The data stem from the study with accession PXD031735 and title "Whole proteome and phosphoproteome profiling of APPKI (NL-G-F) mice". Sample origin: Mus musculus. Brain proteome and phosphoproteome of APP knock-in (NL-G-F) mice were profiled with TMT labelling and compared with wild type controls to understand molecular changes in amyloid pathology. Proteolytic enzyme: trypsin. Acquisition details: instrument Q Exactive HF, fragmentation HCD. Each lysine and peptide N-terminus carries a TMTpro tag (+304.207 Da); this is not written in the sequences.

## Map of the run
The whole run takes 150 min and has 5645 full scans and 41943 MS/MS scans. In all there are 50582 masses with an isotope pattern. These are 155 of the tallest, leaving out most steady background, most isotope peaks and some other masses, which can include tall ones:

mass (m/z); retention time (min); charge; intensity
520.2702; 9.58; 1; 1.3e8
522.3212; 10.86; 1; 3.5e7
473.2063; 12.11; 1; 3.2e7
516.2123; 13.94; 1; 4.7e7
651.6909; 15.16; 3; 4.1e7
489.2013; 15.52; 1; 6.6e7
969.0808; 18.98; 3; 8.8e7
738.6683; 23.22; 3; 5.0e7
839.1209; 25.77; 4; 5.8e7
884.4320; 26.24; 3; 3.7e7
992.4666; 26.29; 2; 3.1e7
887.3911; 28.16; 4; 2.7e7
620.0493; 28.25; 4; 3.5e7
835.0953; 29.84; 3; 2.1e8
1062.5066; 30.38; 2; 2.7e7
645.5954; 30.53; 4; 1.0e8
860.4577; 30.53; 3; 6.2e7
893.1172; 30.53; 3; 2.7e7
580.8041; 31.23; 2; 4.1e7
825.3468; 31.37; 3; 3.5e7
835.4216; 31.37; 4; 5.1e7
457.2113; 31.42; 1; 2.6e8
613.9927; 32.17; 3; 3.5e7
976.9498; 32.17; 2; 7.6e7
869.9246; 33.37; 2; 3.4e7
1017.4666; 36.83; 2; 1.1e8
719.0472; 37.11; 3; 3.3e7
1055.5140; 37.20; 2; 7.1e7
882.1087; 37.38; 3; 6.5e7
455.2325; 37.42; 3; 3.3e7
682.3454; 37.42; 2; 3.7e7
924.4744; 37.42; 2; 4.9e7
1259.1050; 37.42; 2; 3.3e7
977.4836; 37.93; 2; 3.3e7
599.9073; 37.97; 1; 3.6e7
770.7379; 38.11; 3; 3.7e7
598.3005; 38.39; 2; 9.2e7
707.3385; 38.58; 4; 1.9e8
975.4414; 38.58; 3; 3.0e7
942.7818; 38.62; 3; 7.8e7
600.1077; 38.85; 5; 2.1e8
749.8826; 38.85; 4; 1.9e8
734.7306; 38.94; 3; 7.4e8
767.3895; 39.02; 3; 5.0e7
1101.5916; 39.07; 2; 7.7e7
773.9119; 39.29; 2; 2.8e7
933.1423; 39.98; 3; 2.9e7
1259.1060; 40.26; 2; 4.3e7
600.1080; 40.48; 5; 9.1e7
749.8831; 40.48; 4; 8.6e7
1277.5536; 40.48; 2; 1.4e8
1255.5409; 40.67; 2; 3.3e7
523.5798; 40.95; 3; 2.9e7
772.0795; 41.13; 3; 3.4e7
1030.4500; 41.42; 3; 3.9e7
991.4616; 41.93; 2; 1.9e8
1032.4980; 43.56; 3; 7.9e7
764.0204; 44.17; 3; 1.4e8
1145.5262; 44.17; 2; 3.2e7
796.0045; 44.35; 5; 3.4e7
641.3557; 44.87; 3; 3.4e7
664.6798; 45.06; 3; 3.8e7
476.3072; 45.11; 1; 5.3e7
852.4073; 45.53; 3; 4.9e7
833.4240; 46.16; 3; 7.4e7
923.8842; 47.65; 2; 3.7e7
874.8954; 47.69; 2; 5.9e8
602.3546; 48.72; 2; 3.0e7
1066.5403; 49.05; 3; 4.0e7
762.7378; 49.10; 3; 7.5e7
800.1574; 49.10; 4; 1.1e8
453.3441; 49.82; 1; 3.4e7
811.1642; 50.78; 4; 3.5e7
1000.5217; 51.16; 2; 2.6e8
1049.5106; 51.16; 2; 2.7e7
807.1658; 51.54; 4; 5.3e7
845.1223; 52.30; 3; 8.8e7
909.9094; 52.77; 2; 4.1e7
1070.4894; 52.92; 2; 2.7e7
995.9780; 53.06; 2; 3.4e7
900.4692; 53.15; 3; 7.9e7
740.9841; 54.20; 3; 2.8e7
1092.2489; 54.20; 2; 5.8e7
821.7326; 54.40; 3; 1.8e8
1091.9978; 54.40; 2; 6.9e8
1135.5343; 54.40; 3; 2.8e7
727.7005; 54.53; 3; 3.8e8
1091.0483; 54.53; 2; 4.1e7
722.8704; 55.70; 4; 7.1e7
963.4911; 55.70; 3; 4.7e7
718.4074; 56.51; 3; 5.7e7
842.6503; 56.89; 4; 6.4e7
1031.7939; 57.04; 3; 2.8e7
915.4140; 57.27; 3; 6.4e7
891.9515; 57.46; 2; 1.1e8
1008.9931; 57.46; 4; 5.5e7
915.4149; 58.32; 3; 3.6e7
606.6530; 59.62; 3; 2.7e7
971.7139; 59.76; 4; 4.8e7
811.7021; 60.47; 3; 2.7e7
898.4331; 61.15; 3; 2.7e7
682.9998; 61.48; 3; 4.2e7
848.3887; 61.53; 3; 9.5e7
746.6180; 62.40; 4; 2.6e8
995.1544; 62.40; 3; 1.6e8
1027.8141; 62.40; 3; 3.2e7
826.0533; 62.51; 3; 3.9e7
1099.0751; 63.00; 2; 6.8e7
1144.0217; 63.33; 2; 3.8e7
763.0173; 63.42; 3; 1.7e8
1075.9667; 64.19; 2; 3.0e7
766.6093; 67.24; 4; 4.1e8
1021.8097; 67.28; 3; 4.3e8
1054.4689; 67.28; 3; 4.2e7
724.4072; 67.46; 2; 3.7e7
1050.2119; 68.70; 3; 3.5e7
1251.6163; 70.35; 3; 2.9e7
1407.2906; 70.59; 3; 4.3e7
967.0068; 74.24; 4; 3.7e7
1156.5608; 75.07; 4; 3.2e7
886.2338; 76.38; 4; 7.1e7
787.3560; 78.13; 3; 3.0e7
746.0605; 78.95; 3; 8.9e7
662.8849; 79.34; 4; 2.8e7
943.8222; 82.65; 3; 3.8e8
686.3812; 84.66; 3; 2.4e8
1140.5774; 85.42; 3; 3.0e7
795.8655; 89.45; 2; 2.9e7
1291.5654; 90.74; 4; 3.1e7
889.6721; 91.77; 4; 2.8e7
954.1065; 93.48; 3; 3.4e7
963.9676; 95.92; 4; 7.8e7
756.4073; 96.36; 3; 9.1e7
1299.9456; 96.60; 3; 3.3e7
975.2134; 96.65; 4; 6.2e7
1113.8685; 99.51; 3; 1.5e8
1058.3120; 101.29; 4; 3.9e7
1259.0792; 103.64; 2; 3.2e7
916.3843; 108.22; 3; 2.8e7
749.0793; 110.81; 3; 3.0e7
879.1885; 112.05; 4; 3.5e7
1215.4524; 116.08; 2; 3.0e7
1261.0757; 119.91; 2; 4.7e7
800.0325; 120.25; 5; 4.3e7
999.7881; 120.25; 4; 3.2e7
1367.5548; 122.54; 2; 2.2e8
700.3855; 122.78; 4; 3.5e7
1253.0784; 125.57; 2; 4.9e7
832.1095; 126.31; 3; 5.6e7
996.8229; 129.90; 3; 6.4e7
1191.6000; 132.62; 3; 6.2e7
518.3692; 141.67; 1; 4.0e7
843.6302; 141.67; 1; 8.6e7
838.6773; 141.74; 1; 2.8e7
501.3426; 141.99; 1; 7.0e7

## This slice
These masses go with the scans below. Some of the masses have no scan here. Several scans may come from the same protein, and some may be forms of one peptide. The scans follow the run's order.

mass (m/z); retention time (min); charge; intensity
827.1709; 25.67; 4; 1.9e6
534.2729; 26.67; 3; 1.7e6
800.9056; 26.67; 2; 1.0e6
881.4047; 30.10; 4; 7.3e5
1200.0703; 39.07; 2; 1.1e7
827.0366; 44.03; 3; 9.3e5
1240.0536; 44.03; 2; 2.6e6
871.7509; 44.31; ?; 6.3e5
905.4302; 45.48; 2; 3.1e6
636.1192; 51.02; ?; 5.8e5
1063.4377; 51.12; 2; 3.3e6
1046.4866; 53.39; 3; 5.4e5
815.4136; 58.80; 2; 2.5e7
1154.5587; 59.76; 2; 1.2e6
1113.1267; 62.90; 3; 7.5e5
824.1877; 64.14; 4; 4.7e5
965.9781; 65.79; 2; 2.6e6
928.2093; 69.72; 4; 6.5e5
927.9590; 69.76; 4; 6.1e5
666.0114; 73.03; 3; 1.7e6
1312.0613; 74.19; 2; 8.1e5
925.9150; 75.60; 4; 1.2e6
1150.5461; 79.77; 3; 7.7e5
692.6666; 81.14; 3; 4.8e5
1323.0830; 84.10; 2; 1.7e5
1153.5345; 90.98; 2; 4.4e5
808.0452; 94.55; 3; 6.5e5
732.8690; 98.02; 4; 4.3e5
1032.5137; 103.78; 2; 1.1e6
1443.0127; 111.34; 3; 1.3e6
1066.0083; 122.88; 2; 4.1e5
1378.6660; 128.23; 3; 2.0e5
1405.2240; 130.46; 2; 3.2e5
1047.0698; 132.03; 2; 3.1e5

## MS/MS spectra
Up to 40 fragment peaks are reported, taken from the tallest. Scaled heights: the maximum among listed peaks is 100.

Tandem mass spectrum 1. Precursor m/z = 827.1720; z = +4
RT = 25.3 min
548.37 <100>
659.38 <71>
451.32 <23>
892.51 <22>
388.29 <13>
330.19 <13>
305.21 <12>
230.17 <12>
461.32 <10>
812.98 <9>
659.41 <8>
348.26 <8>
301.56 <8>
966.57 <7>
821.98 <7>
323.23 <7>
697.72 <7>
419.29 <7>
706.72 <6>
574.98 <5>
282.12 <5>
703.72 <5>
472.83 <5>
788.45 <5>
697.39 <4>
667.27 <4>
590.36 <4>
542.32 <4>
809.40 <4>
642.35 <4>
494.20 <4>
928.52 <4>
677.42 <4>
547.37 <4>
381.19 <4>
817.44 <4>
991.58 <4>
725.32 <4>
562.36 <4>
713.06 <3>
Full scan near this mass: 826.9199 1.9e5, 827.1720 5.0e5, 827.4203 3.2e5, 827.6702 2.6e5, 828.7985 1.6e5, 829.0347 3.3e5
Fragment ions:
y1 +K	451.32
y2 +P	548.37
y3 +E	677.42
y5 +SQ	892.51
y6 +V	991.58
b1 +R	461.32
b2 +E	590.36
y3-H2O	659.41
y4-NH3	788.45
b3-H3PO4	659.38
b3-H3PO4²⁺	330.19
b10-H3PO4²⁺	821.98
a2	562.36
int. GHVS	381.19
tag ion	305.21
Best candidate: RES(ph)PPAGQKTPDS(ph)GHVSQEPK via the M+1 peak
Match probability: 70%
Not ruled out: RES(ph)PPAGQKT(ph)PDSGHVSQEPK via the M+1 peak (15%)

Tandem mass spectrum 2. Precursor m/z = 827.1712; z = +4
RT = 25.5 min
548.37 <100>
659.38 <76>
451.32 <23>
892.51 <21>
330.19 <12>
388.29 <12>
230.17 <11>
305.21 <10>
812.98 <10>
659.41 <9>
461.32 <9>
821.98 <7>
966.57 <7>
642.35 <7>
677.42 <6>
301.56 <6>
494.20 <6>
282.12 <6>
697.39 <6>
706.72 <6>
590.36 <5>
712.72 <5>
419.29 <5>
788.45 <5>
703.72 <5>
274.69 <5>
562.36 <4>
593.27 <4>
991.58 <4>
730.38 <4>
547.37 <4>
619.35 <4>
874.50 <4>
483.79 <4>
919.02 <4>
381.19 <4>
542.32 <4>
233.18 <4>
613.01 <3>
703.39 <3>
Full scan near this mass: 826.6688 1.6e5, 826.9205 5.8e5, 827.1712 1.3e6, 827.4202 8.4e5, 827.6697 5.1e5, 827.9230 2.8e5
Fragment ions:
y1 +K	451.32
y2 +P	548.37
y2²⁺	274.69
y3 +E	677.42
y5 +SQ	892.51
y6 +V	991.58
b1 +R	461.32
b2 +E	590.36
y3-H2O	659.41
y4-NH3	788.45
y5-H2O	874.50
b3-H3PO4	659.38
b3-H3PO4²⁺	330.19
b10-H3PO4²⁺	821.98
a2	562.36
int. GHVS	381.19
tag ion	305.21
Best candidate: RES(ph)PPAGQKTPDS(ph)GHVSQEPK via the M+1 peak
Match probability: 70%
Not ruled out: RES(ph)PPAGQKT(ph)PDSGHVSQEPK via the M+1 peak (15%); something unlisted (15%)

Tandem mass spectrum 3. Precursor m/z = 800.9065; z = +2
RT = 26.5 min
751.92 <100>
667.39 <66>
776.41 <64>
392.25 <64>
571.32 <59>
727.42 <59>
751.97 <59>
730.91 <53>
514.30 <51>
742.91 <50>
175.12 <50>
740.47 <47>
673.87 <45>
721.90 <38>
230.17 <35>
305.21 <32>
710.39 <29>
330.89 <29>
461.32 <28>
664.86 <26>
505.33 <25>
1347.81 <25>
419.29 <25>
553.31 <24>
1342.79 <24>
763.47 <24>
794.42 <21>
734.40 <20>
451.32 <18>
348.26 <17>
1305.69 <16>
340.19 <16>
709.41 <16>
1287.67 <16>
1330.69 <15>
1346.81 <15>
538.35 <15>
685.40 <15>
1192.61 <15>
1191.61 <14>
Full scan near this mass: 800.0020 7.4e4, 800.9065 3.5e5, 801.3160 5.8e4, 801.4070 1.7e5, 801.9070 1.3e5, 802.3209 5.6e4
Fragment ions:
y1 +R	175.12
y4 +PLE	514.30
y6 +GR	727.42
b1 +S	392.25
b2 +I	505.33
y6-H2O	709.41
y6-NH3	710.39
b5-H3PO4	776.41
b10-H3PO4²⁺	664.86
precursor-H3PO4²⁺	751.92
int. PLE	340.19
tag ion	305.21
Best candidate: SISS(ph)DGRPLER
Match probability: 65%
Not ruled out: SIS(ph)SDGRPLER (35%)

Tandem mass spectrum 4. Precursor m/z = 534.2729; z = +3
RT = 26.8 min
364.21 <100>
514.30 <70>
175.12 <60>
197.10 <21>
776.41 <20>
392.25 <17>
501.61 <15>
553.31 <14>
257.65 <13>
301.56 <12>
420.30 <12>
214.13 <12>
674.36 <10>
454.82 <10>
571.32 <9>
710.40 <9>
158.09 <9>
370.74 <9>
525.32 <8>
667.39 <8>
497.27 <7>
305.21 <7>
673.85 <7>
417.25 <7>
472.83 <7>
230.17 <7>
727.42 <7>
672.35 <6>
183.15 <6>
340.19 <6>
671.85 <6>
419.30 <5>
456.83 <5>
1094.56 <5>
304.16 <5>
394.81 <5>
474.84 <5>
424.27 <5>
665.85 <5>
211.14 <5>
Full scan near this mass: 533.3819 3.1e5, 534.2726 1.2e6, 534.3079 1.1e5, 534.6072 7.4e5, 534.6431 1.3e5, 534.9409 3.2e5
Fragment ions:
y1 +R	175.12
y2 +E	304.16
y3 +L	417.25
y4 +P	514.30
y4²⁺	257.65
y6 +GR	727.42
y6²⁺	364.21
b1 +S	392.25
y1-NH3	158.09
y4-NH3	497.27
y6-NH3	710.40
b5-H3PO4	776.41
precursor-H3PO4³⁺	501.61
int. PL-CO	183.15
int. PL	211.14
int. GR	214.13
int. PLE	340.19
int. GRPL	424.27
tag ion	305.21
Best candidate: SIS(ph)SDGRPLER
Match probability: 60%
Not ruled out: SISS(ph)DGRPLER (35%)

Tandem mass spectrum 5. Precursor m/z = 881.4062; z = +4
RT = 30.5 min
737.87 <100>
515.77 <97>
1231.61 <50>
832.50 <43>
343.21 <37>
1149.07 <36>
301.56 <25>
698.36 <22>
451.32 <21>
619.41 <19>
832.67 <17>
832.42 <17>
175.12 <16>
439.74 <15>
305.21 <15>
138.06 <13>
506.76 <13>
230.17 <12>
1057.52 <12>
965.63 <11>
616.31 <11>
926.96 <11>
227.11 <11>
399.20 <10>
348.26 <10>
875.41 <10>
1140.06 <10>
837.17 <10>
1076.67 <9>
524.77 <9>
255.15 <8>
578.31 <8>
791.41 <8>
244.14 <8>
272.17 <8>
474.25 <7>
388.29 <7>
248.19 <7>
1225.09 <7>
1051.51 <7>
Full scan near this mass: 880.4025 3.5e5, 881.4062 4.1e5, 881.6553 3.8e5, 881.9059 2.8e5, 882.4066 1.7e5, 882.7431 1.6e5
Fragment ions:
y1 +R	175.12
y2 +P	272.17
y3 +A	343.21
y11	1231.61
y11²⁺	616.31
y13²⁺ +SR	737.87
y21²⁺	1149.07
b3 +GSE	578.31
b6²⁺ +SGR	439.74
y2-NH3	255.15
y21-H2O²⁺	1140.06
b7-H3PO4²⁺	474.25
int. SR	244.14
tag ion	305.21
Best candidate: GSESGRS(ph)T(ph)PSLSVHSDSRPPSSTYQQAPR
Match probability: 15%
Not ruled out: GSESGRS(ph)TPSLS(ph)VHSDSRPPSSTYQQAPR (10%); GSESGRST(ph)PSLS(ph)VHSDSRPPSSTYQQAPR (10%); GSESGRS(ph)TPS(ph)LSVHSDSRPPSSTYQQAPR (10%); something unlisted (55%)

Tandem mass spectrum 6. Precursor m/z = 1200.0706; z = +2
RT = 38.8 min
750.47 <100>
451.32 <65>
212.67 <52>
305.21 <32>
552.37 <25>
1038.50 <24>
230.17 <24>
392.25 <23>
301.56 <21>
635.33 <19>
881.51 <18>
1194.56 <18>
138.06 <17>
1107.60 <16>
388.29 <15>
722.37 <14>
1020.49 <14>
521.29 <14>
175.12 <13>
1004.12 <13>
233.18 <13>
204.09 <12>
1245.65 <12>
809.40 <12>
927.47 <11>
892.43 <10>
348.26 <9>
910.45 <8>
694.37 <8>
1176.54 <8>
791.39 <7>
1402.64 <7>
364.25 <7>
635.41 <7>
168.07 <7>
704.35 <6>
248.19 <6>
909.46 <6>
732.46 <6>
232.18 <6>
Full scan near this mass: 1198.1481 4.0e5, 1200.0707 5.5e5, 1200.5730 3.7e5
Fragment ions:
y1 +K	451.32
y2 +T	552.37
y4 +PT	750.47
y5 +M	881.51
y7 +PE	1107.60
b1 +S	392.25
b2 +E	521.29
b3 +N	635.33
b4 +S	722.37
b5 +S	809.40
b6 +T	910.45
b7 +Q	1038.50
y3-H2O	635.41
y4-H2O	732.46
b4-H2O	704.35
b5-H2O	791.39
b6-H2O	892.43
b7-H2O	1020.49
b9-H3PO4	1194.56
a1	364.25
a4	694.37
tag ion	305.21
Best candidate: SENSSTQSS(ph)PEMPTTK
Match probability: 90%
Not ruled out: SENSSTQS(ph)SPEMPTTK (10%)

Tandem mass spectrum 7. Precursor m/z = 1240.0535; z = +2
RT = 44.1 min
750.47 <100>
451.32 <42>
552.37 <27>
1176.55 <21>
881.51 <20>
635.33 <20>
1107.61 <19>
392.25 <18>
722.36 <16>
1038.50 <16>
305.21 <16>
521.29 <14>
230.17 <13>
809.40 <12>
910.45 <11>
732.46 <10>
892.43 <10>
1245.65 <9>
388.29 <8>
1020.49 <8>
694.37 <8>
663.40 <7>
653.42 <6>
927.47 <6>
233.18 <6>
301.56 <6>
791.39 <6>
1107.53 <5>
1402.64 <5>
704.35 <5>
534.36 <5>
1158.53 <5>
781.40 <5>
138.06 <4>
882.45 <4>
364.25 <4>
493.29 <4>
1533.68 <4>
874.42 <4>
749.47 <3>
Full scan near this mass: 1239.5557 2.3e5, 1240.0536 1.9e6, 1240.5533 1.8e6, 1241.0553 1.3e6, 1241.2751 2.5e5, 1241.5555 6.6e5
Compared with scan 6, the neutral mass is about 79.97 Da heavier. Shared peaks include that scan's b5, b6, b7, y1, y2, y4, y5 and y7.
Fragment ions:
y1 +K	451.32
y2 +T	552.37
y3 +T	653.42
y4 +P	750.47
y5 +M	881.51
y7 +PE	1107.61
b1 +S	392.25
b2 +E	521.29
b3 +N	635.33
b4 +S	722.36
b5 +S	809.40
b6 +T	910.45
b7 +Q	1038.50
y2-H2O	534.36
y4-H2O	732.46
b4-H2O	704.35
b5-H2O	791.39
b6-H2O	892.43
b7-H2O	1020.49
b8-H3PO4	1107.53
a1	364.25
a2	493.29
a4	694.37
a5	781.40
a6	882.45
tag ion	305.21
Best candidate: SENSSTQS(ph)S(ph)PEMPTTK
Match probability: 99%

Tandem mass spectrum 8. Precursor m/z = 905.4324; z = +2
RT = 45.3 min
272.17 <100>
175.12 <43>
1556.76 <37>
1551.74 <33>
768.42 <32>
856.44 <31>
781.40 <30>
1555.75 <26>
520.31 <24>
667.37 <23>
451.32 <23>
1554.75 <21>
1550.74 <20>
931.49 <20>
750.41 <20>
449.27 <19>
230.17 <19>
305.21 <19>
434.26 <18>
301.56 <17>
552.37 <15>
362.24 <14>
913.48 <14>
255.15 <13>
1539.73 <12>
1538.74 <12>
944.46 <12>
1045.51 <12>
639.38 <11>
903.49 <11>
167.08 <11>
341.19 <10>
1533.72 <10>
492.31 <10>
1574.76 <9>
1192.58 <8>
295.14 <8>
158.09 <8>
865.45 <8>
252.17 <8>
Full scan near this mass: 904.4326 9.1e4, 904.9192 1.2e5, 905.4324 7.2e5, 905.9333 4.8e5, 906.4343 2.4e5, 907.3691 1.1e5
Fragment ions:
y1 +R	175.12
y2 +P	272.17
b1 +G	362.24
b2 +S	449.27
b3 +A	520.31
b4 +F	667.37
b5 +T	768.42
b6 +Y	931.49
y1-NH3	158.09
y2-NH3	255.15
y3-H3PO4	341.19
y7-H3PO4	781.40
y8-H3PO4	944.46
y9-H3PO4	1045.51
y10-H3PO4	1192.58
b5-H2O	750.41
b6-H2O	913.48
a3	492.31
a4	639.38
a6	903.49
precursor-H3PO4²⁺	856.44
tag ion	305.21
Best candidate: GSAFTYPSQQS(ph)PR
Match probability: 98%

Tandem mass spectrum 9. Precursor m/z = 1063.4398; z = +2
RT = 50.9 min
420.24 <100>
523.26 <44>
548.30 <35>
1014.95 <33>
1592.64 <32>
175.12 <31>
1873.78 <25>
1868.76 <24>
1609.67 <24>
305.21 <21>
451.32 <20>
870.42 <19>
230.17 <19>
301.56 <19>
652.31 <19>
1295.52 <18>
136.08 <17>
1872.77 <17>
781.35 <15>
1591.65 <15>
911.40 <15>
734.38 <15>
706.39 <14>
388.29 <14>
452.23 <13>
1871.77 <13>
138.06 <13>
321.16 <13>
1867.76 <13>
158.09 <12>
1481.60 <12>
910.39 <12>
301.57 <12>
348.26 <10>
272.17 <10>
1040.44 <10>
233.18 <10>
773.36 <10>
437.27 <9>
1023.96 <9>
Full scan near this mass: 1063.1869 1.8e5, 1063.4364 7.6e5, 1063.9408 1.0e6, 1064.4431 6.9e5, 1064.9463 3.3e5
Fragment ions:
y1 +R	175.12
y4 +GGY	452.23
y5 +A	523.26
y6 +E	652.31
y7 +E	781.35
y8 +E	910.39
b1 +D	420.24
b2 +Q	548.30
b3 +W	734.38
y1-NH3	158.09
y2-NH3	321.16
a3	706.39
immonium Y	136.08
tag ion	305.21
Best candidate: DQWGS(ph)EEEEEAGGYR
Match probability: 99%

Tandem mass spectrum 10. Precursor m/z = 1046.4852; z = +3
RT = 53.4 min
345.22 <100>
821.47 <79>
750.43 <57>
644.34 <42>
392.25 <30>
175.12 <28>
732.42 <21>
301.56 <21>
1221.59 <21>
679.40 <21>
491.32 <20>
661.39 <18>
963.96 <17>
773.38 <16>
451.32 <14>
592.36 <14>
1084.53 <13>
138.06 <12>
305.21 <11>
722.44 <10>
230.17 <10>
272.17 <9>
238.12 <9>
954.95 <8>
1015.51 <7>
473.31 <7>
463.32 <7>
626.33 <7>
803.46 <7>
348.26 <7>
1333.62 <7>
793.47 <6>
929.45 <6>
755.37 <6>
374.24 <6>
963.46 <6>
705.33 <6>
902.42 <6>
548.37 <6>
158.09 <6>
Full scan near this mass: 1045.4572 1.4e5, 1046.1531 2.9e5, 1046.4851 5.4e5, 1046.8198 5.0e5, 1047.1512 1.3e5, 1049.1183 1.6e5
Fragment ions:
y1 +R	175.12
y3 +GI	345.22
y6 +PSN(deam)	644.34
y7 +E	773.38
y8 +E	902.42
y9 +L	1015.51
b1 +S	392.25
b2 +V	491.32
b3 +T	592.36
b4 +S	679.40
b5 +A	750.43
b6 +A	821.47
y1-NH3	158.09
y6-H2O	626.33
y7-H2O	755.37
y10-H3PO4	1084.53
y11-H3PO4	1221.59
b2-H2O	473.31
b4-H2O	661.39
b5-H2O	732.42
b6-H2O	803.46
a2	463.32
a5	722.44
a6	793.47
tag ion	305.21
Best candidate: SVTSAAPPS(ph)PATTHQHS(ph)LEEPSN(deam)GIR via the M+1 peak
Match probability: 90%

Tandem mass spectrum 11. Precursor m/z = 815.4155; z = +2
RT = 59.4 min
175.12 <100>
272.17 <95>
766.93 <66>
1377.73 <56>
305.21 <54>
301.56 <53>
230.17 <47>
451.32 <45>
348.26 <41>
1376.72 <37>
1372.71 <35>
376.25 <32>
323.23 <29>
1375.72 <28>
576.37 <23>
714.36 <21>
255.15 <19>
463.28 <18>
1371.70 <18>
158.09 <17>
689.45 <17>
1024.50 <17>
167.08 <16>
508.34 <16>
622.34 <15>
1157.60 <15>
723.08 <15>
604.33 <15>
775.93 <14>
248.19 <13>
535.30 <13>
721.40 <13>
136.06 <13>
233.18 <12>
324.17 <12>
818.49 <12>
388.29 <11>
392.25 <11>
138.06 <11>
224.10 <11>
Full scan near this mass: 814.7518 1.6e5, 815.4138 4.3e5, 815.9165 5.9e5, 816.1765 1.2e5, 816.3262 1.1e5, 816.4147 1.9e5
Fragment ions:
y1 +R	175.12
y2 +P	272.17
b1 +A	376.25
b2 +S	463.28
b3 +L	576.37
b4 +L	689.45
b5 +E	818.49
y1-NH3	158.09
y2-NH3	255.15
y8-H3PO4	714.36
a1	348.26
tag ion	305.21
Best candidate: ASLLESSAAGS(ph)PR
Match probability: 65%
Not ruled out: ASLLES(ph)SAAGSPR (20%); ASLLESS(ph)AAGSPR (10%)

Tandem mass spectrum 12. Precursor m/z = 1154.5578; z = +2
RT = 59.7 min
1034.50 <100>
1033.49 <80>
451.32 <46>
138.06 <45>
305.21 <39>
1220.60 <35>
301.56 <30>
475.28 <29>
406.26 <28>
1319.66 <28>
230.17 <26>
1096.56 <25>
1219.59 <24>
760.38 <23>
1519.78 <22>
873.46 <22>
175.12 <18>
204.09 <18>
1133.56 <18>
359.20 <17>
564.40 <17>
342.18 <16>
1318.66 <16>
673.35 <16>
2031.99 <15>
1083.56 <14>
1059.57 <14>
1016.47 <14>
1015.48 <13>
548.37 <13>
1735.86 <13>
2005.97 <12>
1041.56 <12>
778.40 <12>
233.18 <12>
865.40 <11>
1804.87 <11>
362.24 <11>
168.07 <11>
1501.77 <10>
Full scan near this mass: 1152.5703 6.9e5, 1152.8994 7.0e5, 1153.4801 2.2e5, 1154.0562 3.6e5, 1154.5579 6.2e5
Fragment ions:
y1 +R	175.12
y3 +PS	359.20
y9	865.40
y11 +PA	1033.49
y13 +SV	1219.59
y14 +V	1318.66
b1 +T	406.26
y3-NH3	342.18
y11-H2O	1015.48
y11-NH3	1016.47
b2-H3PO4	475.28
b5-H3PO4	778.40
tag ion	305.21
y11 iso1	1034.50
y13 iso1	1220.60
y14 iso1	1319.66
Best candidate: TS(ph)SESIVSVPASSTSGSPSR via the M+1 peak
Match probability: 65%
Not ruled out: TSS(ph)ESIVSVPASSTSGSPSR via the M+1 peak (15%); TSSES(ph)IVSVPASSTSGSPSR via the M+1 peak (15%)

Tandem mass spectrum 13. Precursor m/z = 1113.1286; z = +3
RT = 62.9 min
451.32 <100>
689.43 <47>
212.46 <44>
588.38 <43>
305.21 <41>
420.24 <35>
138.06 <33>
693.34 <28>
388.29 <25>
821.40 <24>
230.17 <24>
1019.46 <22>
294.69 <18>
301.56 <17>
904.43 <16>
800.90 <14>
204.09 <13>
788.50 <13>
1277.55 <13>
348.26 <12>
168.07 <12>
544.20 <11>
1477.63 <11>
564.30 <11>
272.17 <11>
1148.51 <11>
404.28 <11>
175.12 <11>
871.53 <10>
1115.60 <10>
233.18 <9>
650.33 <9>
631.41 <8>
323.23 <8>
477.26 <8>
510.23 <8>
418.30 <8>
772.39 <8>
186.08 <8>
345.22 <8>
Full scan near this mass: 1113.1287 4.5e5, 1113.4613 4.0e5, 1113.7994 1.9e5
Fragment ions:
y1 +K	451.32
y2 +H	588.38
y2²⁺	294.69
y3 +T	689.43
y3²⁺	345.22
y4 +V	788.50
b1 +D	420.24
b2 +G	477.26
b3 +S	564.30
b4 +E	693.34
b5 +Q	821.40
y5-CH4SO	871.53
y7-CH4SO	1115.60
b6-H3PO4	904.43
b7-H3PO4	1019.46
b8-H3PO4	1148.51
b9-H3PO4	1277.55
b11-H3PO4	1477.63
tag ion	305.21
Best candidate: DGSEQT(ph)DEEAEGPFS(ph)DDEM(ox)VTHK
Match probability: 99%

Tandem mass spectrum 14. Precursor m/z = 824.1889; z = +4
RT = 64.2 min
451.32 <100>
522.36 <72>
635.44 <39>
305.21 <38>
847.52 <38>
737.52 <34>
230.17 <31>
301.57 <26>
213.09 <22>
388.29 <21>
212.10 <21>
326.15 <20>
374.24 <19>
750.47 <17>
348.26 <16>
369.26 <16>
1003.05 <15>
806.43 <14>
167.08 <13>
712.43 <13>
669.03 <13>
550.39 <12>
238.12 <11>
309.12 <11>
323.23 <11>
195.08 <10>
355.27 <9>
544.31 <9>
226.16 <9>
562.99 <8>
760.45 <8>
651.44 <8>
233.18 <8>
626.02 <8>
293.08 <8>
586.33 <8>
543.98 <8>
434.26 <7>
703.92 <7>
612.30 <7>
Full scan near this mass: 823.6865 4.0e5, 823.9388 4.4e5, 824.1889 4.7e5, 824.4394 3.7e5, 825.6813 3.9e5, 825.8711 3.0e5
Fragment ions:
y1 +K	451.32
y2 +A	522.36
y3 +L	635.44
y4 +D	750.47
y5 +P	847.52
b1 +K	737.52
b1²⁺	369.26
b8²⁺	712.43
b8-NH3²⁺	703.92
int. PN	212.10
int. PD	213.09
int. TSH	326.15
tag ion	305.21
Best candidate: KPNTVSTSHSGSFT(ph)PNNPDLAK via the M+2 peak
Match probability: 50%
Not ruled out: KPNTVSTSHS(ph)GSFTPNNPDLAK via the M+2 peak (15%); KPNTVSTSHSGS(ph)FTPNNPDLAK via the M+2 peak (15%); something unlisted (20%)

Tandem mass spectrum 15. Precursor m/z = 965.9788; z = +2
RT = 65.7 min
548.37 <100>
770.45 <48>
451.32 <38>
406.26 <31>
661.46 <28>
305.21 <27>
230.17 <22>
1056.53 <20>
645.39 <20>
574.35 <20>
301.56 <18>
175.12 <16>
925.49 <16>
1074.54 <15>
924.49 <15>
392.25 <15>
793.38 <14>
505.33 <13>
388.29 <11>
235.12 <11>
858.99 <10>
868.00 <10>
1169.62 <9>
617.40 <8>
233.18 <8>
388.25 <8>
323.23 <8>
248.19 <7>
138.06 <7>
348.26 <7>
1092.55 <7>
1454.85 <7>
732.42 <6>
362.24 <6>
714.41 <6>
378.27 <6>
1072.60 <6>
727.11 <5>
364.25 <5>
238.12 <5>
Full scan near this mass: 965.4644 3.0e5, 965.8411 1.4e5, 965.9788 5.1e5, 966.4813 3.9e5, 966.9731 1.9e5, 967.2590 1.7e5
Fragment ions:
y1 +K	451.32
y2 +P	548.37
y3 +L	661.46
b1 +T	406.26
b2 +V	505.33
b3-H3PO4	574.35
b4-H3PO4	645.39
b5-H3PO4	732.42
a1	378.27
tag ion	305.21
Best candidate: TVS(ph)ASS(ph)TGDLPK
Match probability: 55%
Not ruled out: TVS(ph)ASST(ph)GDLPK (30%); TVSAS(ph)S(ph)TGDLPK (5%)

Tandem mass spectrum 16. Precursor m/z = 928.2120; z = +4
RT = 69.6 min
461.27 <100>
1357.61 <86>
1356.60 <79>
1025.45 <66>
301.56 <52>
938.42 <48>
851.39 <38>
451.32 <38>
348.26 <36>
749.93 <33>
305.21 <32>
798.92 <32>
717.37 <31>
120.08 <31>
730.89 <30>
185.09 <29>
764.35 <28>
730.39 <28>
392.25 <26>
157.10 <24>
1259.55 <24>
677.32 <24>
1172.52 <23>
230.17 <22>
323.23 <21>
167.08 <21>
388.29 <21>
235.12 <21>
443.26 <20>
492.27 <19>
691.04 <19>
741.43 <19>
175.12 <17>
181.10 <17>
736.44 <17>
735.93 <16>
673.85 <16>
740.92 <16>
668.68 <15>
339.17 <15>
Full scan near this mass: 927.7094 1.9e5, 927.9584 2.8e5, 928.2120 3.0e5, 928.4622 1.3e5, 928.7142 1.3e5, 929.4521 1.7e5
Fragment ions:
y1 +R	175.12
y7	677.32
y7²⁺	339.17
y8 +S	764.35
y9 +S	851.39
y10 +S	938.42
y11 +S	1025.45
y12 +F	1172.52
y13 +S	1259.55
y14 +P	1356.60
b1 +S	392.25
b6²⁺	673.85
b7²⁺ +L	730.39
b8²⁺ +H	798.92
b2-H3PO4	461.27
b8-H3PO4²⁺	749.93
int. PS-CO	157.10
int. PS-H2O	167.08
int. PS	185.09
int. HP	235.12
immonium F	120.08
tag ion	305.21
b7²⁺ iso1	730.89
y14 iso1	1357.61
Best candidate: SS(ph)PKEELHPTASSQLAPSFSSSSSSSSGPR via the M+2 peak
Match probability: 85%
Not ruled out: something unlisted (15%)

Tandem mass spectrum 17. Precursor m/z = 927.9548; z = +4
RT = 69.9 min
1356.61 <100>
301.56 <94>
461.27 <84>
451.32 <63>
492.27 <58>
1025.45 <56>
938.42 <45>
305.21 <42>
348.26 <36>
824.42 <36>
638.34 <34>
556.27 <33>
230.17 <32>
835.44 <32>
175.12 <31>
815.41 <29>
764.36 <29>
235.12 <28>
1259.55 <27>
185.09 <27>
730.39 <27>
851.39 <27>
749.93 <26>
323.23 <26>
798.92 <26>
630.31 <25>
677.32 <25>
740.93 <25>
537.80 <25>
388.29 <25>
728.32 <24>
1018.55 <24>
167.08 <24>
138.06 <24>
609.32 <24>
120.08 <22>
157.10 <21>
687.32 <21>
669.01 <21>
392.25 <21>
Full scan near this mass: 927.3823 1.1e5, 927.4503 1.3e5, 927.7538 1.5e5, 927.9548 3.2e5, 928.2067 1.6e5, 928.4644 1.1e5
Fragment ions:
y1 +R	175.12
y7	677.32
y8 +S	764.36
y9 +S	851.39
y10 +S	938.42
y11 +S	1025.45
y13 +SF	1259.55
y14 +P	1356.61
b1 +S	392.25
b5²⁺	609.32
b7²⁺ +EL	730.39
b8²⁺ +H	798.92
b2-H3PO4	461.27
b8-H3PO4²⁺	749.93
int. PS-CO	157.10
int. PS-H2O	167.08
int. PS	185.09
int. HP	235.12
immonium F	120.08
tag ion	305.21
Best candidate: SS(ph)PKEELHPTASSQLAPSFSSSSSSSSGPR via the M+1 peak
Match probability: 60%
Not ruled out: SS(ph)PKEELHPTASSQ(deam)LAPSFSSSSSSSSGPR (30%)

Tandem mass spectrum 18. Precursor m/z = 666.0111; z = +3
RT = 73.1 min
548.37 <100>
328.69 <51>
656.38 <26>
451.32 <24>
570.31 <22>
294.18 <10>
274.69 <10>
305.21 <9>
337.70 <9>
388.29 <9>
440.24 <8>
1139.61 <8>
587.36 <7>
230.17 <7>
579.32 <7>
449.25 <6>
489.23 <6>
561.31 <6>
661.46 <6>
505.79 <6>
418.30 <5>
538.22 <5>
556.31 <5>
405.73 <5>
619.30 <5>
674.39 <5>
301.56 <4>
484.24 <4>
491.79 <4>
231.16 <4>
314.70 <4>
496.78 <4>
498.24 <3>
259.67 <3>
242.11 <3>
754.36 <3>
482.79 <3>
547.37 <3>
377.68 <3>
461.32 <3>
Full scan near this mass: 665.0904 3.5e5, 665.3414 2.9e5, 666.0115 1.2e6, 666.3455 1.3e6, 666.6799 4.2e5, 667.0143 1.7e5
Fragment ions:
y1 +K	451.32
y2 +P	548.37
y2²⁺	274.69
y3 +I	661.46
b1 +R	461.32
b1²⁺	231.16
b2²⁺ +G	259.67
b3-H3PO4	587.36
b3-H3PO4²⁺	294.18
b4-H3PO4	674.39
b4-H2O	754.36
b4-H3PO4²⁺	337.70
b4-H2O²⁺	377.68
b7-H3PO4²⁺	498.24
b7-H2O²⁺	538.22
b9-H3PO4²⁺	619.30
int. SPG	242.11
tag ion	305.21
Best candidate: RGS(ph)SPGS(ph)LEIPK
Match probability: 75%
Not ruled out: RGSS(ph)PGS(ph)LEIPK (15%); RGS(ph)S(ph)PGSLEIPK (10%)

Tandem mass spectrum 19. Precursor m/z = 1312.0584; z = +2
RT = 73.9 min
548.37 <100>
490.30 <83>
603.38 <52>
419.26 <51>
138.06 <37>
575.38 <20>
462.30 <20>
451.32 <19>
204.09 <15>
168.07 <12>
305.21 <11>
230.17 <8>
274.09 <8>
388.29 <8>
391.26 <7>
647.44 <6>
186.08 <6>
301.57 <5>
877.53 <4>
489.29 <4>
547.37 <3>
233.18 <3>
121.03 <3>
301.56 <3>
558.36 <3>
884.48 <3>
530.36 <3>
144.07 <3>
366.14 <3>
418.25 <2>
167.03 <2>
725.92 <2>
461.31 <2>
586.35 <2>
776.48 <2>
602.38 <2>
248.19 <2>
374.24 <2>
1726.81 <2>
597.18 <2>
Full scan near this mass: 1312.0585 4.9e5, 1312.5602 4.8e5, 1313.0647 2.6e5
Fragment ions:
y1 +K	451.32
y2 +P	548.37
y3 +V	647.44
y4 +E	776.48
y5 +T	877.53
b1 +N	419.26
b2 +A	490.30
b3 +I	603.38
y2-H2O	530.36
b3-NH3	586.35
b6-H3PO4	884.48
a1	391.26
a2	462.30
a3	575.38
tag ion	305.21
Best candidate: NAIPS(ph)DS(ph)EADS(ph)DTEVPK
Match probability: 90%

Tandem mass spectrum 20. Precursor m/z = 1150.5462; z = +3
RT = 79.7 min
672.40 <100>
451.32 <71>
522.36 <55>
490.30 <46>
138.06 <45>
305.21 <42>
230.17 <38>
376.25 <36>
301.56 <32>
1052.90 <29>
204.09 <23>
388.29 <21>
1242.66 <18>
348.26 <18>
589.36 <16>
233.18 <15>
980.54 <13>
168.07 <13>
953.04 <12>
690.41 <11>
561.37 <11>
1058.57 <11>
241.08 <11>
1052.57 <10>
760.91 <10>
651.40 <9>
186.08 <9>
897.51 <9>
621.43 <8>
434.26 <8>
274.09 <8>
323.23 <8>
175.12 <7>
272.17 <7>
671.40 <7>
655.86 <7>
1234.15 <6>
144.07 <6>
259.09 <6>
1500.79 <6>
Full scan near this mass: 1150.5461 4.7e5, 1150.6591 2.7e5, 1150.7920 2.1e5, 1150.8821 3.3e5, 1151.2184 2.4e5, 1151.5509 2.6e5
Fragment ions:
y1 +K	451.32
y2 +A	522.36
y3 +E	651.40
y7	980.54
y16²⁺	953.04
b1 +A	376.25
b2 +N	490.30
b3 +V	589.36
y13-H2O²⁺	760.91
y18-NH3²⁺	1052.57
b4-H3PO4	672.40
b6-H3PO4	897.51
a1	348.26
a3	561.37
tag ion	305.21
Best candidate: ANVT(ph)PQS(ph)S(ph)SELRPTTTAALGSGQEAK
Match probability: 15%
Not ruled out: ANVT(ph)PQSS(ph)S(ph)ELRPTTTAALGSGQEAK (15%); ANVT(ph)PQS(ph)SS(ph)ELRPTTTAALGSGQEAK (10%); ANVTPQS(ph)S(ph)S(ph)ELRPTTTAALGSGQEAK (5%); something unlisted (55%)

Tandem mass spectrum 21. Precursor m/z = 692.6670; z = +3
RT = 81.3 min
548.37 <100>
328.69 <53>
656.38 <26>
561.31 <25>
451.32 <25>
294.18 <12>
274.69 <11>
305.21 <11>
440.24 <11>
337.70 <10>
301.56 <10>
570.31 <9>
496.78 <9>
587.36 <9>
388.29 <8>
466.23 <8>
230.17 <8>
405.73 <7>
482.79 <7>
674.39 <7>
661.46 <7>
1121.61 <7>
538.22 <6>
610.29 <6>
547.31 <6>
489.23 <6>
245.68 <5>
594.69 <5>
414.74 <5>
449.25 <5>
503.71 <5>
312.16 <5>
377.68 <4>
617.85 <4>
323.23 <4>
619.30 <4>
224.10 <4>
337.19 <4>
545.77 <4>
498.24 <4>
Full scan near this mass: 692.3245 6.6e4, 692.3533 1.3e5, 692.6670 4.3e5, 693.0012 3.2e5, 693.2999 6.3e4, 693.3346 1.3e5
Fragment ions:
y1 +K	451.32
y2 +P	548.37
y2²⁺	274.69
y3 +I	661.46
b6²⁺	503.71
b3-H3PO4	587.36
b3-H3PO4²⁺	294.18
b4-H3PO4²⁺	377.68
b7-H3PO4²⁺	538.22
tag ion	305.21
Best candidate: RGS(ph)S(ph)PGS(ph)LEIPK
Match probability: 80%
Not ruled out: something unlisted (20%)

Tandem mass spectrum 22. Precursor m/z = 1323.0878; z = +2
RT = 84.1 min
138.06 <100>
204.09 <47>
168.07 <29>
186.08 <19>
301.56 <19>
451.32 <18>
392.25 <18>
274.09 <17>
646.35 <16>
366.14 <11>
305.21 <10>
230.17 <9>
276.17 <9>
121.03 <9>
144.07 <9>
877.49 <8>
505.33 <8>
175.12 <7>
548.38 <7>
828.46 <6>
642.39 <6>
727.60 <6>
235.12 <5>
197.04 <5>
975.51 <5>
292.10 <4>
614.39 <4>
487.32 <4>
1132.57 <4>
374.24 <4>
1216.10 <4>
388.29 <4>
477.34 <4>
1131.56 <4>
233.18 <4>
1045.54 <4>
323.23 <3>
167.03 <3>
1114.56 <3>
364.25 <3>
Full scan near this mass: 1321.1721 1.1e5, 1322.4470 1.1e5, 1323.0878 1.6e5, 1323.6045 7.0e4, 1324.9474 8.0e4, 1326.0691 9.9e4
Fragment ions:
y1 +R	175.12
y2 +T	276.17
y5 +IQE	646.35
b1 +S	392.25
b2 +L	505.33
b3 +H	642.39
b5 +GE	828.46
b6 +F	975.51
y10-H3PO4	1131.56
b2-H2O	487.32
a1	364.25
a2	477.34
a3	614.39
tag ion	305.21
y10-H3PO4 iso1	1132.57
Best candidate: SLHGEFSAS(ph)DSS(ph)LTDIQETR via the M+1 peak
Match probability: 20%
Not ruled out: SLHGEFSAS(ph)DS(ph)SLTDIQETR via the M+1 peak (15%); SLHGEFS(ph)ASDSS(ph)LTDIQETR via the M+1 peak (15%); SLHGEFS(ph)ASDS(ph)SLTDIQETR via the M+1 peak (15%); something unlisted (35%)

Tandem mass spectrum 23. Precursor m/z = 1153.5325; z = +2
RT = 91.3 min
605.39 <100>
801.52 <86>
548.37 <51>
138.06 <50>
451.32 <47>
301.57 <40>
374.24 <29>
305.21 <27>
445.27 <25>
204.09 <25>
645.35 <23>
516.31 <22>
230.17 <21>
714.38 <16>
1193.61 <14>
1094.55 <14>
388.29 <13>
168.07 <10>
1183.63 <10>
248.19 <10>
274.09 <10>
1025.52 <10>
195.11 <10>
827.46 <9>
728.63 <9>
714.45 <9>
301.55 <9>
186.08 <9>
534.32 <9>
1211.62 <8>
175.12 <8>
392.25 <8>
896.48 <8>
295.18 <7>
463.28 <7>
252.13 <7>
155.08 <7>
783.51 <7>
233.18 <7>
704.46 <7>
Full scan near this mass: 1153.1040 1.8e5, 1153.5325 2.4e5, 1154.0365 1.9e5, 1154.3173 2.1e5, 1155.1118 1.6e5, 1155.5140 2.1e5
Fragment ions:
y1 +K	451.32
y2 +P	548.37
y3 +G	605.39
y4 +V	704.46
y5 +P	801.52
b2-H3PO4	445.27
b3-H3PO4	516.31
b4-H3PO4	645.35
int. GP	155.08
tag ion	305.21
Best candidate: S(ph)AAES(ph)ISES(ph)VPVGPK
Match probability: 20%
Not ruled out: S(ph)AAES(ph)IS(ph)ESVPVGPK (15%); S(ph)AAESIS(ph)ES(ph)VPVGPK (15%); SAAES(ph)IS(ph)ES(ph)VPVGPK (10%); something unlisted (40%)

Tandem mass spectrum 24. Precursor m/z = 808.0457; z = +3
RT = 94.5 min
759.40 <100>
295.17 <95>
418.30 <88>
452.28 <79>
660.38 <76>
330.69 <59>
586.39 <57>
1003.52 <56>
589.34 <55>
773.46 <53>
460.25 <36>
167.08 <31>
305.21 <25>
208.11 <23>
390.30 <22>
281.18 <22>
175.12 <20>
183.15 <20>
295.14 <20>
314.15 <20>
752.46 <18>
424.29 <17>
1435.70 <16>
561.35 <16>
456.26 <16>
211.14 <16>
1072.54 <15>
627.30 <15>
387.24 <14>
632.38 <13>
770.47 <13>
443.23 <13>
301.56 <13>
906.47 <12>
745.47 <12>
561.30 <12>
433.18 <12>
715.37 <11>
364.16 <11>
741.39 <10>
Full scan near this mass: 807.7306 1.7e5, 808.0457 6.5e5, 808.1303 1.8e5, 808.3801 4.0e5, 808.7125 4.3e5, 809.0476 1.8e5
Fragment ions:
y1 +R	175.12
y4 +PTS	460.25
y5 +T	561.30
y7 +PT	759.40
y8 +F	906.47
y9 +P	1003.52
b1 +F	452.28
b2 +H	589.34
b2²⁺	295.17
b3 +A	660.38
b3²⁺	330.69
b4 +L	773.46
b4²⁺	387.24
y4-NH3	443.23
y7-H2O	741.39
y10-H3PO4	1072.54
a1	424.29
a2	561.35
a3	632.38
a4	745.47
tag ion	305.21
Best candidate: FHALSS(ph)PQS(ph)PFPTTPTSR
Match probability: 85%
Not ruled out: FHALS(ph)SPQS(ph)PFPTTPTSR (10%)

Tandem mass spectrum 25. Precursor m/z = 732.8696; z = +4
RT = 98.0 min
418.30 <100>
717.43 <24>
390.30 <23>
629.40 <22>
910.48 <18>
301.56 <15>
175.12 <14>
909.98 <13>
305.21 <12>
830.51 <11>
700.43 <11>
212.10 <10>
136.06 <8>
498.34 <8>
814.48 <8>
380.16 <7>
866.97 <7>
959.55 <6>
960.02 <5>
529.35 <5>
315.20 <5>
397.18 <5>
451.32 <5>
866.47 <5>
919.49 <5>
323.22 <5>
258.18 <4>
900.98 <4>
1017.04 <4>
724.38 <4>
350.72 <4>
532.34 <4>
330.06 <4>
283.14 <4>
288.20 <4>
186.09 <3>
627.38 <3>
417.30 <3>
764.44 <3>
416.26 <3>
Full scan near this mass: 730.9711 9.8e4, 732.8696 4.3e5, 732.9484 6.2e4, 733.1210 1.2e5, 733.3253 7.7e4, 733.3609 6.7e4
Fragment ions: none made
Best candidate: no confident match

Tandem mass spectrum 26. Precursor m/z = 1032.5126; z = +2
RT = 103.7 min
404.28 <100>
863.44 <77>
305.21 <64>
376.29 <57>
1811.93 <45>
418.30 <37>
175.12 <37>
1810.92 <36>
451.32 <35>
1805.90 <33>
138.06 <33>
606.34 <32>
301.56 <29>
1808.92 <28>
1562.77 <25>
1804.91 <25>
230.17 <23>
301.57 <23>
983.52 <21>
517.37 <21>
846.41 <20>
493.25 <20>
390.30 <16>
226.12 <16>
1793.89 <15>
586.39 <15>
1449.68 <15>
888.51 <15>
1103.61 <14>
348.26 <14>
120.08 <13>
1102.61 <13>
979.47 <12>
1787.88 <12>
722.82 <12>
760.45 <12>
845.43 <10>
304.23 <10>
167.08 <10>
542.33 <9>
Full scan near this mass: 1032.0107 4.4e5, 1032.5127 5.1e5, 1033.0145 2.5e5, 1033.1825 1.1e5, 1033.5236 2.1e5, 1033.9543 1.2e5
Fragment ions:
y1 +R	175.12
y4 +GFN	493.25
y5 +I	606.34
y7 +QE	863.44
b1 +V	404.28
b2 +I	517.37
y7-H2O	845.43
y7-NH3	846.41
b3-H3PO4	586.39
b5-H3PO4	760.45
b6-H3PO4	888.51
b8-H3PO4	1102.61
a1	376.29
immonium F	120.08
tag ion	305.21
b8-H3PO4 iso1	1103.61
Best candidate: VIS(ph)SSQVDQEIGFNR via the M+1 peak
Match probability: 70%
Not ruled out: VISS(ph)SQVDQEIGFNR via the M+1 peak (15%); VISSS(ph)QVDQEIGFNR via the M+1 peak (10%)

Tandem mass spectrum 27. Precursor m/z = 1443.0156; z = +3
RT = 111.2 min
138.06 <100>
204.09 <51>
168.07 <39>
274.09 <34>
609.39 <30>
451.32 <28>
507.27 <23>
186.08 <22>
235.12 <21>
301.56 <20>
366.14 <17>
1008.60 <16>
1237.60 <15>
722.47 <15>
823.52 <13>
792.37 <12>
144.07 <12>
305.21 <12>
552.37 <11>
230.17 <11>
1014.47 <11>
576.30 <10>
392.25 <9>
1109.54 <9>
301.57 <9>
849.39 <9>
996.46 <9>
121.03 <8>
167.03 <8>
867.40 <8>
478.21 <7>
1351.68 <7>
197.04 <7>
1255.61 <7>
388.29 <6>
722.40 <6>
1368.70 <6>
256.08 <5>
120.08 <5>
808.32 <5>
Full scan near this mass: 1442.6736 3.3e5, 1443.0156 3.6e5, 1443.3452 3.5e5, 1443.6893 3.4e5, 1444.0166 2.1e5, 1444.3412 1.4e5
Fragment ions:
y1 +K	451.32
y2 +T	552.37
y3 +G	609.39
y4 +L	722.47
y5 +T	823.52
y7 +GQ	1008.60
b1 +S	392.25
b2 +D	507.27
b6	867.40
b7 +F	1014.47
b9 +LQ	1255.61
b10 +L	1368.70
b3-H2O	576.30
b5-H2O	792.37
b6-H2O	849.39
b7-H2O	996.46
b8-H2O	1109.54
b9-H2O	1237.60
int. PHQD	478.21
immonium F	120.08
tag ion	305.21
Best candidate: SDSSEGFLQLPHQDS(ph)QDSSSVGSNSLEDGQTLGTK via the M+1 peak
Match probability: 15%
Not ruled out: SDSSEGFLQLPHQDSQDSSSVGSNS(ph)LEDGQTLGTK via the M+1 peak (15%); SDSSEGFLQLPHQDSQDS(ph)SSVGSNSLEDGQTLGTK via the M+1 peak (15%); SDSSEGFLQLPHQDSQDSSSVGS(ph)NSLEDGQTLGTK via the M+1 peak (15%); something unlisted (40%)

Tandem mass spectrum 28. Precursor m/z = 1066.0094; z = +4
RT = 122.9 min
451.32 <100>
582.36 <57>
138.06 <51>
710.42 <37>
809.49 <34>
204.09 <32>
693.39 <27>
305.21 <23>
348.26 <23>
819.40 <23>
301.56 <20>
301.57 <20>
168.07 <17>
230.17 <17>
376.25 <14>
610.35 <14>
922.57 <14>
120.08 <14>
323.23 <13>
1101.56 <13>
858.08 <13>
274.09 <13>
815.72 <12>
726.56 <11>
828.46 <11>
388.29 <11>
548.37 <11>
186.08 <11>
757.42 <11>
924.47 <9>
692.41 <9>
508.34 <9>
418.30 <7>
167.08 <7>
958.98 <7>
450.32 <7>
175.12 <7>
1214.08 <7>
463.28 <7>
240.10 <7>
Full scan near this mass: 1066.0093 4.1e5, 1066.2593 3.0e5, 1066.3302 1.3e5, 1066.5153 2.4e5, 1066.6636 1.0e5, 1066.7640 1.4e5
Fragment ions:
y1 +K	451.32
y2 +M	582.36
y3 +Q	710.42
y4 +V	809.49
y5 +L	922.57
b1 +A	376.25
b2 +S	463.28
b3 +F	610.35
b4 +F	757.42
b5 +A	828.46
b8 +ASD	1101.56
b12²⁺	819.40
b14²⁺ +PL	924.47
y3-H2O	692.41
y3-NH3	693.39
b15-H3PO4²⁺	958.98
a1	348.26
immonium F	120.08
tag ion	305.21
Best candidate: ASFFAASDENHRPLS(ph)AAS(ph)NSDQLEEQALVQMK via the M+1 peak
Match probability: 45%
Not ruled out: ASFFAASDENHRPLS(ph)AASNS(ph)DQLEEQALVQMK via the M+1 peak (40%); ASFFAASDENHRPLSAAS(ph)NS(ph)DQLEEQALVQMK via the M+1 peak (5%)

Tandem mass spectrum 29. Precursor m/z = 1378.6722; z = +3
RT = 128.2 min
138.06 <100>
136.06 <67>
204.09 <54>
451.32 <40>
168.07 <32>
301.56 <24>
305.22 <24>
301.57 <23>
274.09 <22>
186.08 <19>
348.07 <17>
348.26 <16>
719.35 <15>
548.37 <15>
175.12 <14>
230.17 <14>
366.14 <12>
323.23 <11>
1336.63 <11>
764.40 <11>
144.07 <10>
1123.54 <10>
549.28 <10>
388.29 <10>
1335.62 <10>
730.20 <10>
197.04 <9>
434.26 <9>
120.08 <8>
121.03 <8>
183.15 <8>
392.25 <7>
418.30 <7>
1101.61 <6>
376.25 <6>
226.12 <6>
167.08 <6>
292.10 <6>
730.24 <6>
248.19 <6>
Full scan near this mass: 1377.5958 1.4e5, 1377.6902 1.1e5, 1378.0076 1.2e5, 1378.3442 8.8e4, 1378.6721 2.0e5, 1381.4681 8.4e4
Fragment ions:
y1 +R	175.12
y6	764.40
y9 +LMD	1123.54
y11 +PD	1335.62
b1 +E	434.26
b2 +D	549.28
b4-H3PO4	719.35
immonium F	120.08
tag ion	305.22
y11 iso1	1336.63
Best candidate: EDTS(ph)PKLPPLNSETGGNSAN(deam)VPDLMDEFIAER via the M+1 peak
Match probability: 15%
Not ruled out: EDTS(ph)PKLPPLN(deam)SETGGNSANVPDLMDEFIAER via the M+1 peak (15%); EDTS(ph)PKLPPLNSETGGN(deam)SANVPDLMDEFIAER via the M+1 peak (15%); EDTS(ph)PKLPPLNSETGGNSANVPDLMDEFIAER via the M+2 peak (5%); something unlisted (50%)

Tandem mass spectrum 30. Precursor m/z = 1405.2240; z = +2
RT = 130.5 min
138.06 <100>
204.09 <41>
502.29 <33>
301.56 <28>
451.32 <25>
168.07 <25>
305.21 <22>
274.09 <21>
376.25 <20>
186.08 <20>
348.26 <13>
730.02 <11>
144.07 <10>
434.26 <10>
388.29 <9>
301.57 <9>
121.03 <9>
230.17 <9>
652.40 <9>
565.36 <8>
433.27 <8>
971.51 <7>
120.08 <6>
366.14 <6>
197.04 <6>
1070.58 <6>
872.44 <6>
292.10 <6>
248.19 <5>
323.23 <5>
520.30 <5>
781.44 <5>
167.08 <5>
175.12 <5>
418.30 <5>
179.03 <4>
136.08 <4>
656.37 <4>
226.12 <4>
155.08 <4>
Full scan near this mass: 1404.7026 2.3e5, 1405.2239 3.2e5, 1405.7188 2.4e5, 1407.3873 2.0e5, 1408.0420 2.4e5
Fragment ions:
y1 +K	451.32
y2 +N	565.36
y3 +S	652.40
y4 +E	781.44
b1 +A	376.25
b2 +G	433.27
b3-H3PO4	502.29
b5-H3PO4	656.37
b7-H3PO4	872.44
b8-H3PO4	971.51
b9-H3PO4	1070.58
a1	348.26
immonium F	120.08
tag ion	305.21
Best candidate: AGS(ph)PGSEVVTLQQFLEESNK via the M+1 peak
Match probability: 85%
Not ruled out: AGSPGS(ph)EVVTLQQFLEESNK via the M+1 peak (10%)

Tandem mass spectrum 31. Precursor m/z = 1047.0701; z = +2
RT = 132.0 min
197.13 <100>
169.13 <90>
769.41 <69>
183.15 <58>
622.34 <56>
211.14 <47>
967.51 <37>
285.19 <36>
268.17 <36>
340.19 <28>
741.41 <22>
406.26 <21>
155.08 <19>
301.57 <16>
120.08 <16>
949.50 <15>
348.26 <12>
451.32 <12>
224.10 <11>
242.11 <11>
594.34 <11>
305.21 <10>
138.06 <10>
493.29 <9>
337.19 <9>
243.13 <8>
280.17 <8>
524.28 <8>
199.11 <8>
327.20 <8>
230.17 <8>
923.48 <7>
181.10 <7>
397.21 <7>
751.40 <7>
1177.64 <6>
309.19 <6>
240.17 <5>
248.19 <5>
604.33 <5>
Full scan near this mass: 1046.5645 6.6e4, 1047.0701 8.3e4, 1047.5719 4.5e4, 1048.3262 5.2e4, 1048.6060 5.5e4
Fragment ions:
b1 +T	406.26
b2 +S	493.29
b3 +E	622.34
b4 +F	769.41
b6 +PT	967.51
b8 +PL	1177.64
y3-H2O	268.17
y4-H2O	397.21
b3-H2O	604.33
b4-H2O	751.40
b6-H2O	949.50
a3	594.34
a4	741.41
int. SGP-H2O	224.10
int. SGP	242.11
int. PLE	340.19
immonium F	120.08
tag ion	305.21
Best candidate: TSEFPTPLFSGPLEPVA
Match probability: 60%
Not ruled out: something unlisted (40%)

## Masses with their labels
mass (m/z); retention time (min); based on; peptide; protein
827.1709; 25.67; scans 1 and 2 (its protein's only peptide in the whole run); RES(ph)PPAGQKTPDS(ph)GHVSQEPK via the M+1 peak (site uncertain); Rap1gap (rests on one peptide)
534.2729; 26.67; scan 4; SIS(ph)SDGRPLER (site uncertain); Sipa1l1
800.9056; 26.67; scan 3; SISS(ph)DGRPLER (site uncertain); Sipa1l1
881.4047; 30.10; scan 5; GSESGRS(ph)T(ph)PSLSVHSDSRPPSSTYQQAPR (only a guess); Ablim2, if the peptide is right
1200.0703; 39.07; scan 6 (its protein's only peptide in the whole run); SENSSTQSS(ph)PEMPTTK (site uncertain); Rap1gap (rests on one peptide)
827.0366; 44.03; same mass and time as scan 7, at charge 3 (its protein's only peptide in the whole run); SENSSTQS(ph)S(ph)PEMPTTK; Rap1gap (rests on one peptide)
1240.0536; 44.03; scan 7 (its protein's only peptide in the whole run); SENSSTQS(ph)S(ph)PEMPTTK; Rap1gap (rests on one peptide)
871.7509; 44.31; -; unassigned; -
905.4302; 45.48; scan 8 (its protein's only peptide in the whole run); GSAFTYPSQQS(ph)PR; Kcnq3 (rests on one peptide)
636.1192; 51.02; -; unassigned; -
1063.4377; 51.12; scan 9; DQWGS(ph)EEEEEAGGYR; Cdc42ep4
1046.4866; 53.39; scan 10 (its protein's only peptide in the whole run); SVTSAAPPS(ph)PATTHQHS(ph)LEEPSN(deam)GIR via the M+1 peak; Akap5 (rests on one peptide)
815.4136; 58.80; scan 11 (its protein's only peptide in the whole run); ASLLESSAAGS(ph)PR (site uncertain); Akap5 (rests on one peptide)
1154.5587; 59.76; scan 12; TS(ph)SESIVSVPASSTSGSPSR via the M+1 peak (site uncertain); Ablim2
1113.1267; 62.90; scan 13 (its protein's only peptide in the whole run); DGSEQT(ph)DEEAEGPFS(ph)DDEM(ox)VTHK; Reep3 (rests on one peptide)
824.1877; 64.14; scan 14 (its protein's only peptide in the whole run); KPNTVSTSHSGSFT(ph)PNNPDLAK via the M+2 peak (only a guess); Rap1gap, if the peptide is right (rests on one peptide)
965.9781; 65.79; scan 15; TVS(ph)ASS(ph)TGDLPK (site uncertain); Srpk2
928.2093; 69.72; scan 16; SS(ph)PKEELHPTASSQLAPSFSSSSSSSSGPR via the M+2 peak; Sipa1l1
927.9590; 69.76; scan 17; SS(ph)PKEELHPTASSQLAPSFSSSSSSSSGPR via the M+1 peak (uncertain); Sipa1l1
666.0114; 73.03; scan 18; RGS(ph)SPGS(ph)LEIPK (site uncertain); Ralgapa1
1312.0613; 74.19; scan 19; NAIPS(ph)DS(ph)EADS(ph)DTEVPK; Leo1
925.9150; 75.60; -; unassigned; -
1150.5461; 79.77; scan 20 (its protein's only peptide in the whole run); ANVT(ph)PQS(ph)S(ph)SELRPTTTAALGSGQEAK (only a guess); Plcb4, if the peptide is right (rests on one peptide)
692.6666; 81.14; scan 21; RGS(ph)S(ph)PGS(ph)LEIPK (uncertain); Ralgapa1, if the peptide is right
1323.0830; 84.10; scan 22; SLHGEFSAS(ph)DSS(ph)LTDIQETR via the M+1 peak (only a guess); Sipa1l1, if the peptide is right
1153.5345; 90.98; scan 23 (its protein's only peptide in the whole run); S(ph)AAES(ph)ISES(ph)VPVGPK (only a guess); Usp5, if the peptide is right (rests on one peptide)
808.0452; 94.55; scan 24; FHALSS(ph)PQS(ph)PFPTTPTSR (site uncertain); Sipa1l1
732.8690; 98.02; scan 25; unassigned; -
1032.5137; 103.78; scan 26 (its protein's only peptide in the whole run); VIS(ph)SSQVDQEIGFNR via the M+1 peak (site uncertain); Pja2 (rests on one peptide)
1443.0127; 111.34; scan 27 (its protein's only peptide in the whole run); SDSSEGFLQLPHQDS(ph)QDSSSVGSNSLEDGQTLGTK via the M+1 peak (only a guess); Ccdc88a, if the peptide is right (rests on one peptide)
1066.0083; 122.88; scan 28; ASFFAASDENHRPLS(ph)AAS(ph)NSDQLEEQALVQMK via the M+1 peak (site uncertain); Sipa1l1
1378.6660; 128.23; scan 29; EDTS(ph)PKLPPLNSETGGNSAN(deam)VPDLMDEFIAER via the M+1 peak (only a guess); Ralgapa1, if the peptide is right
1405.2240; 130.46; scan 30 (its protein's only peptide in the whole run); AGS(ph)PGSEVVTLQQFLEESNK via the M+1 peak (site uncertain); Ccdc88a (rests on one peptide)
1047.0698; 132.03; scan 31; TSEFPTPLFSGPLEPVA (uncertain); Srpk2, if the peptide is right

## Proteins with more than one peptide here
- Scans 1, 2, 6 and 7: 2 peptides of Rap1 GTPase-activating protein 1 (Rap1gap, A2ALS5). These scans cover residues 513-549 of its 663 residues. Scan 14 may belong here too.
- Scans 3, 4, 16, 17, 24 and 28: 4 peptides of Signal-induced proliferation-associated 1-like protein 1 (Sipa1l1, Q8C0T5). These scans cover residues 1114-1124, 1421-1450, 1539-1556 and 1673-1704 of its 1782 residues. Scan 22 may belong here too.
- Scans 10 and 11: 2 peptides of A-kinase anchor protein 5 (Akap5, D3YVF0). These scans cover residues 241-279 of its 745 residues.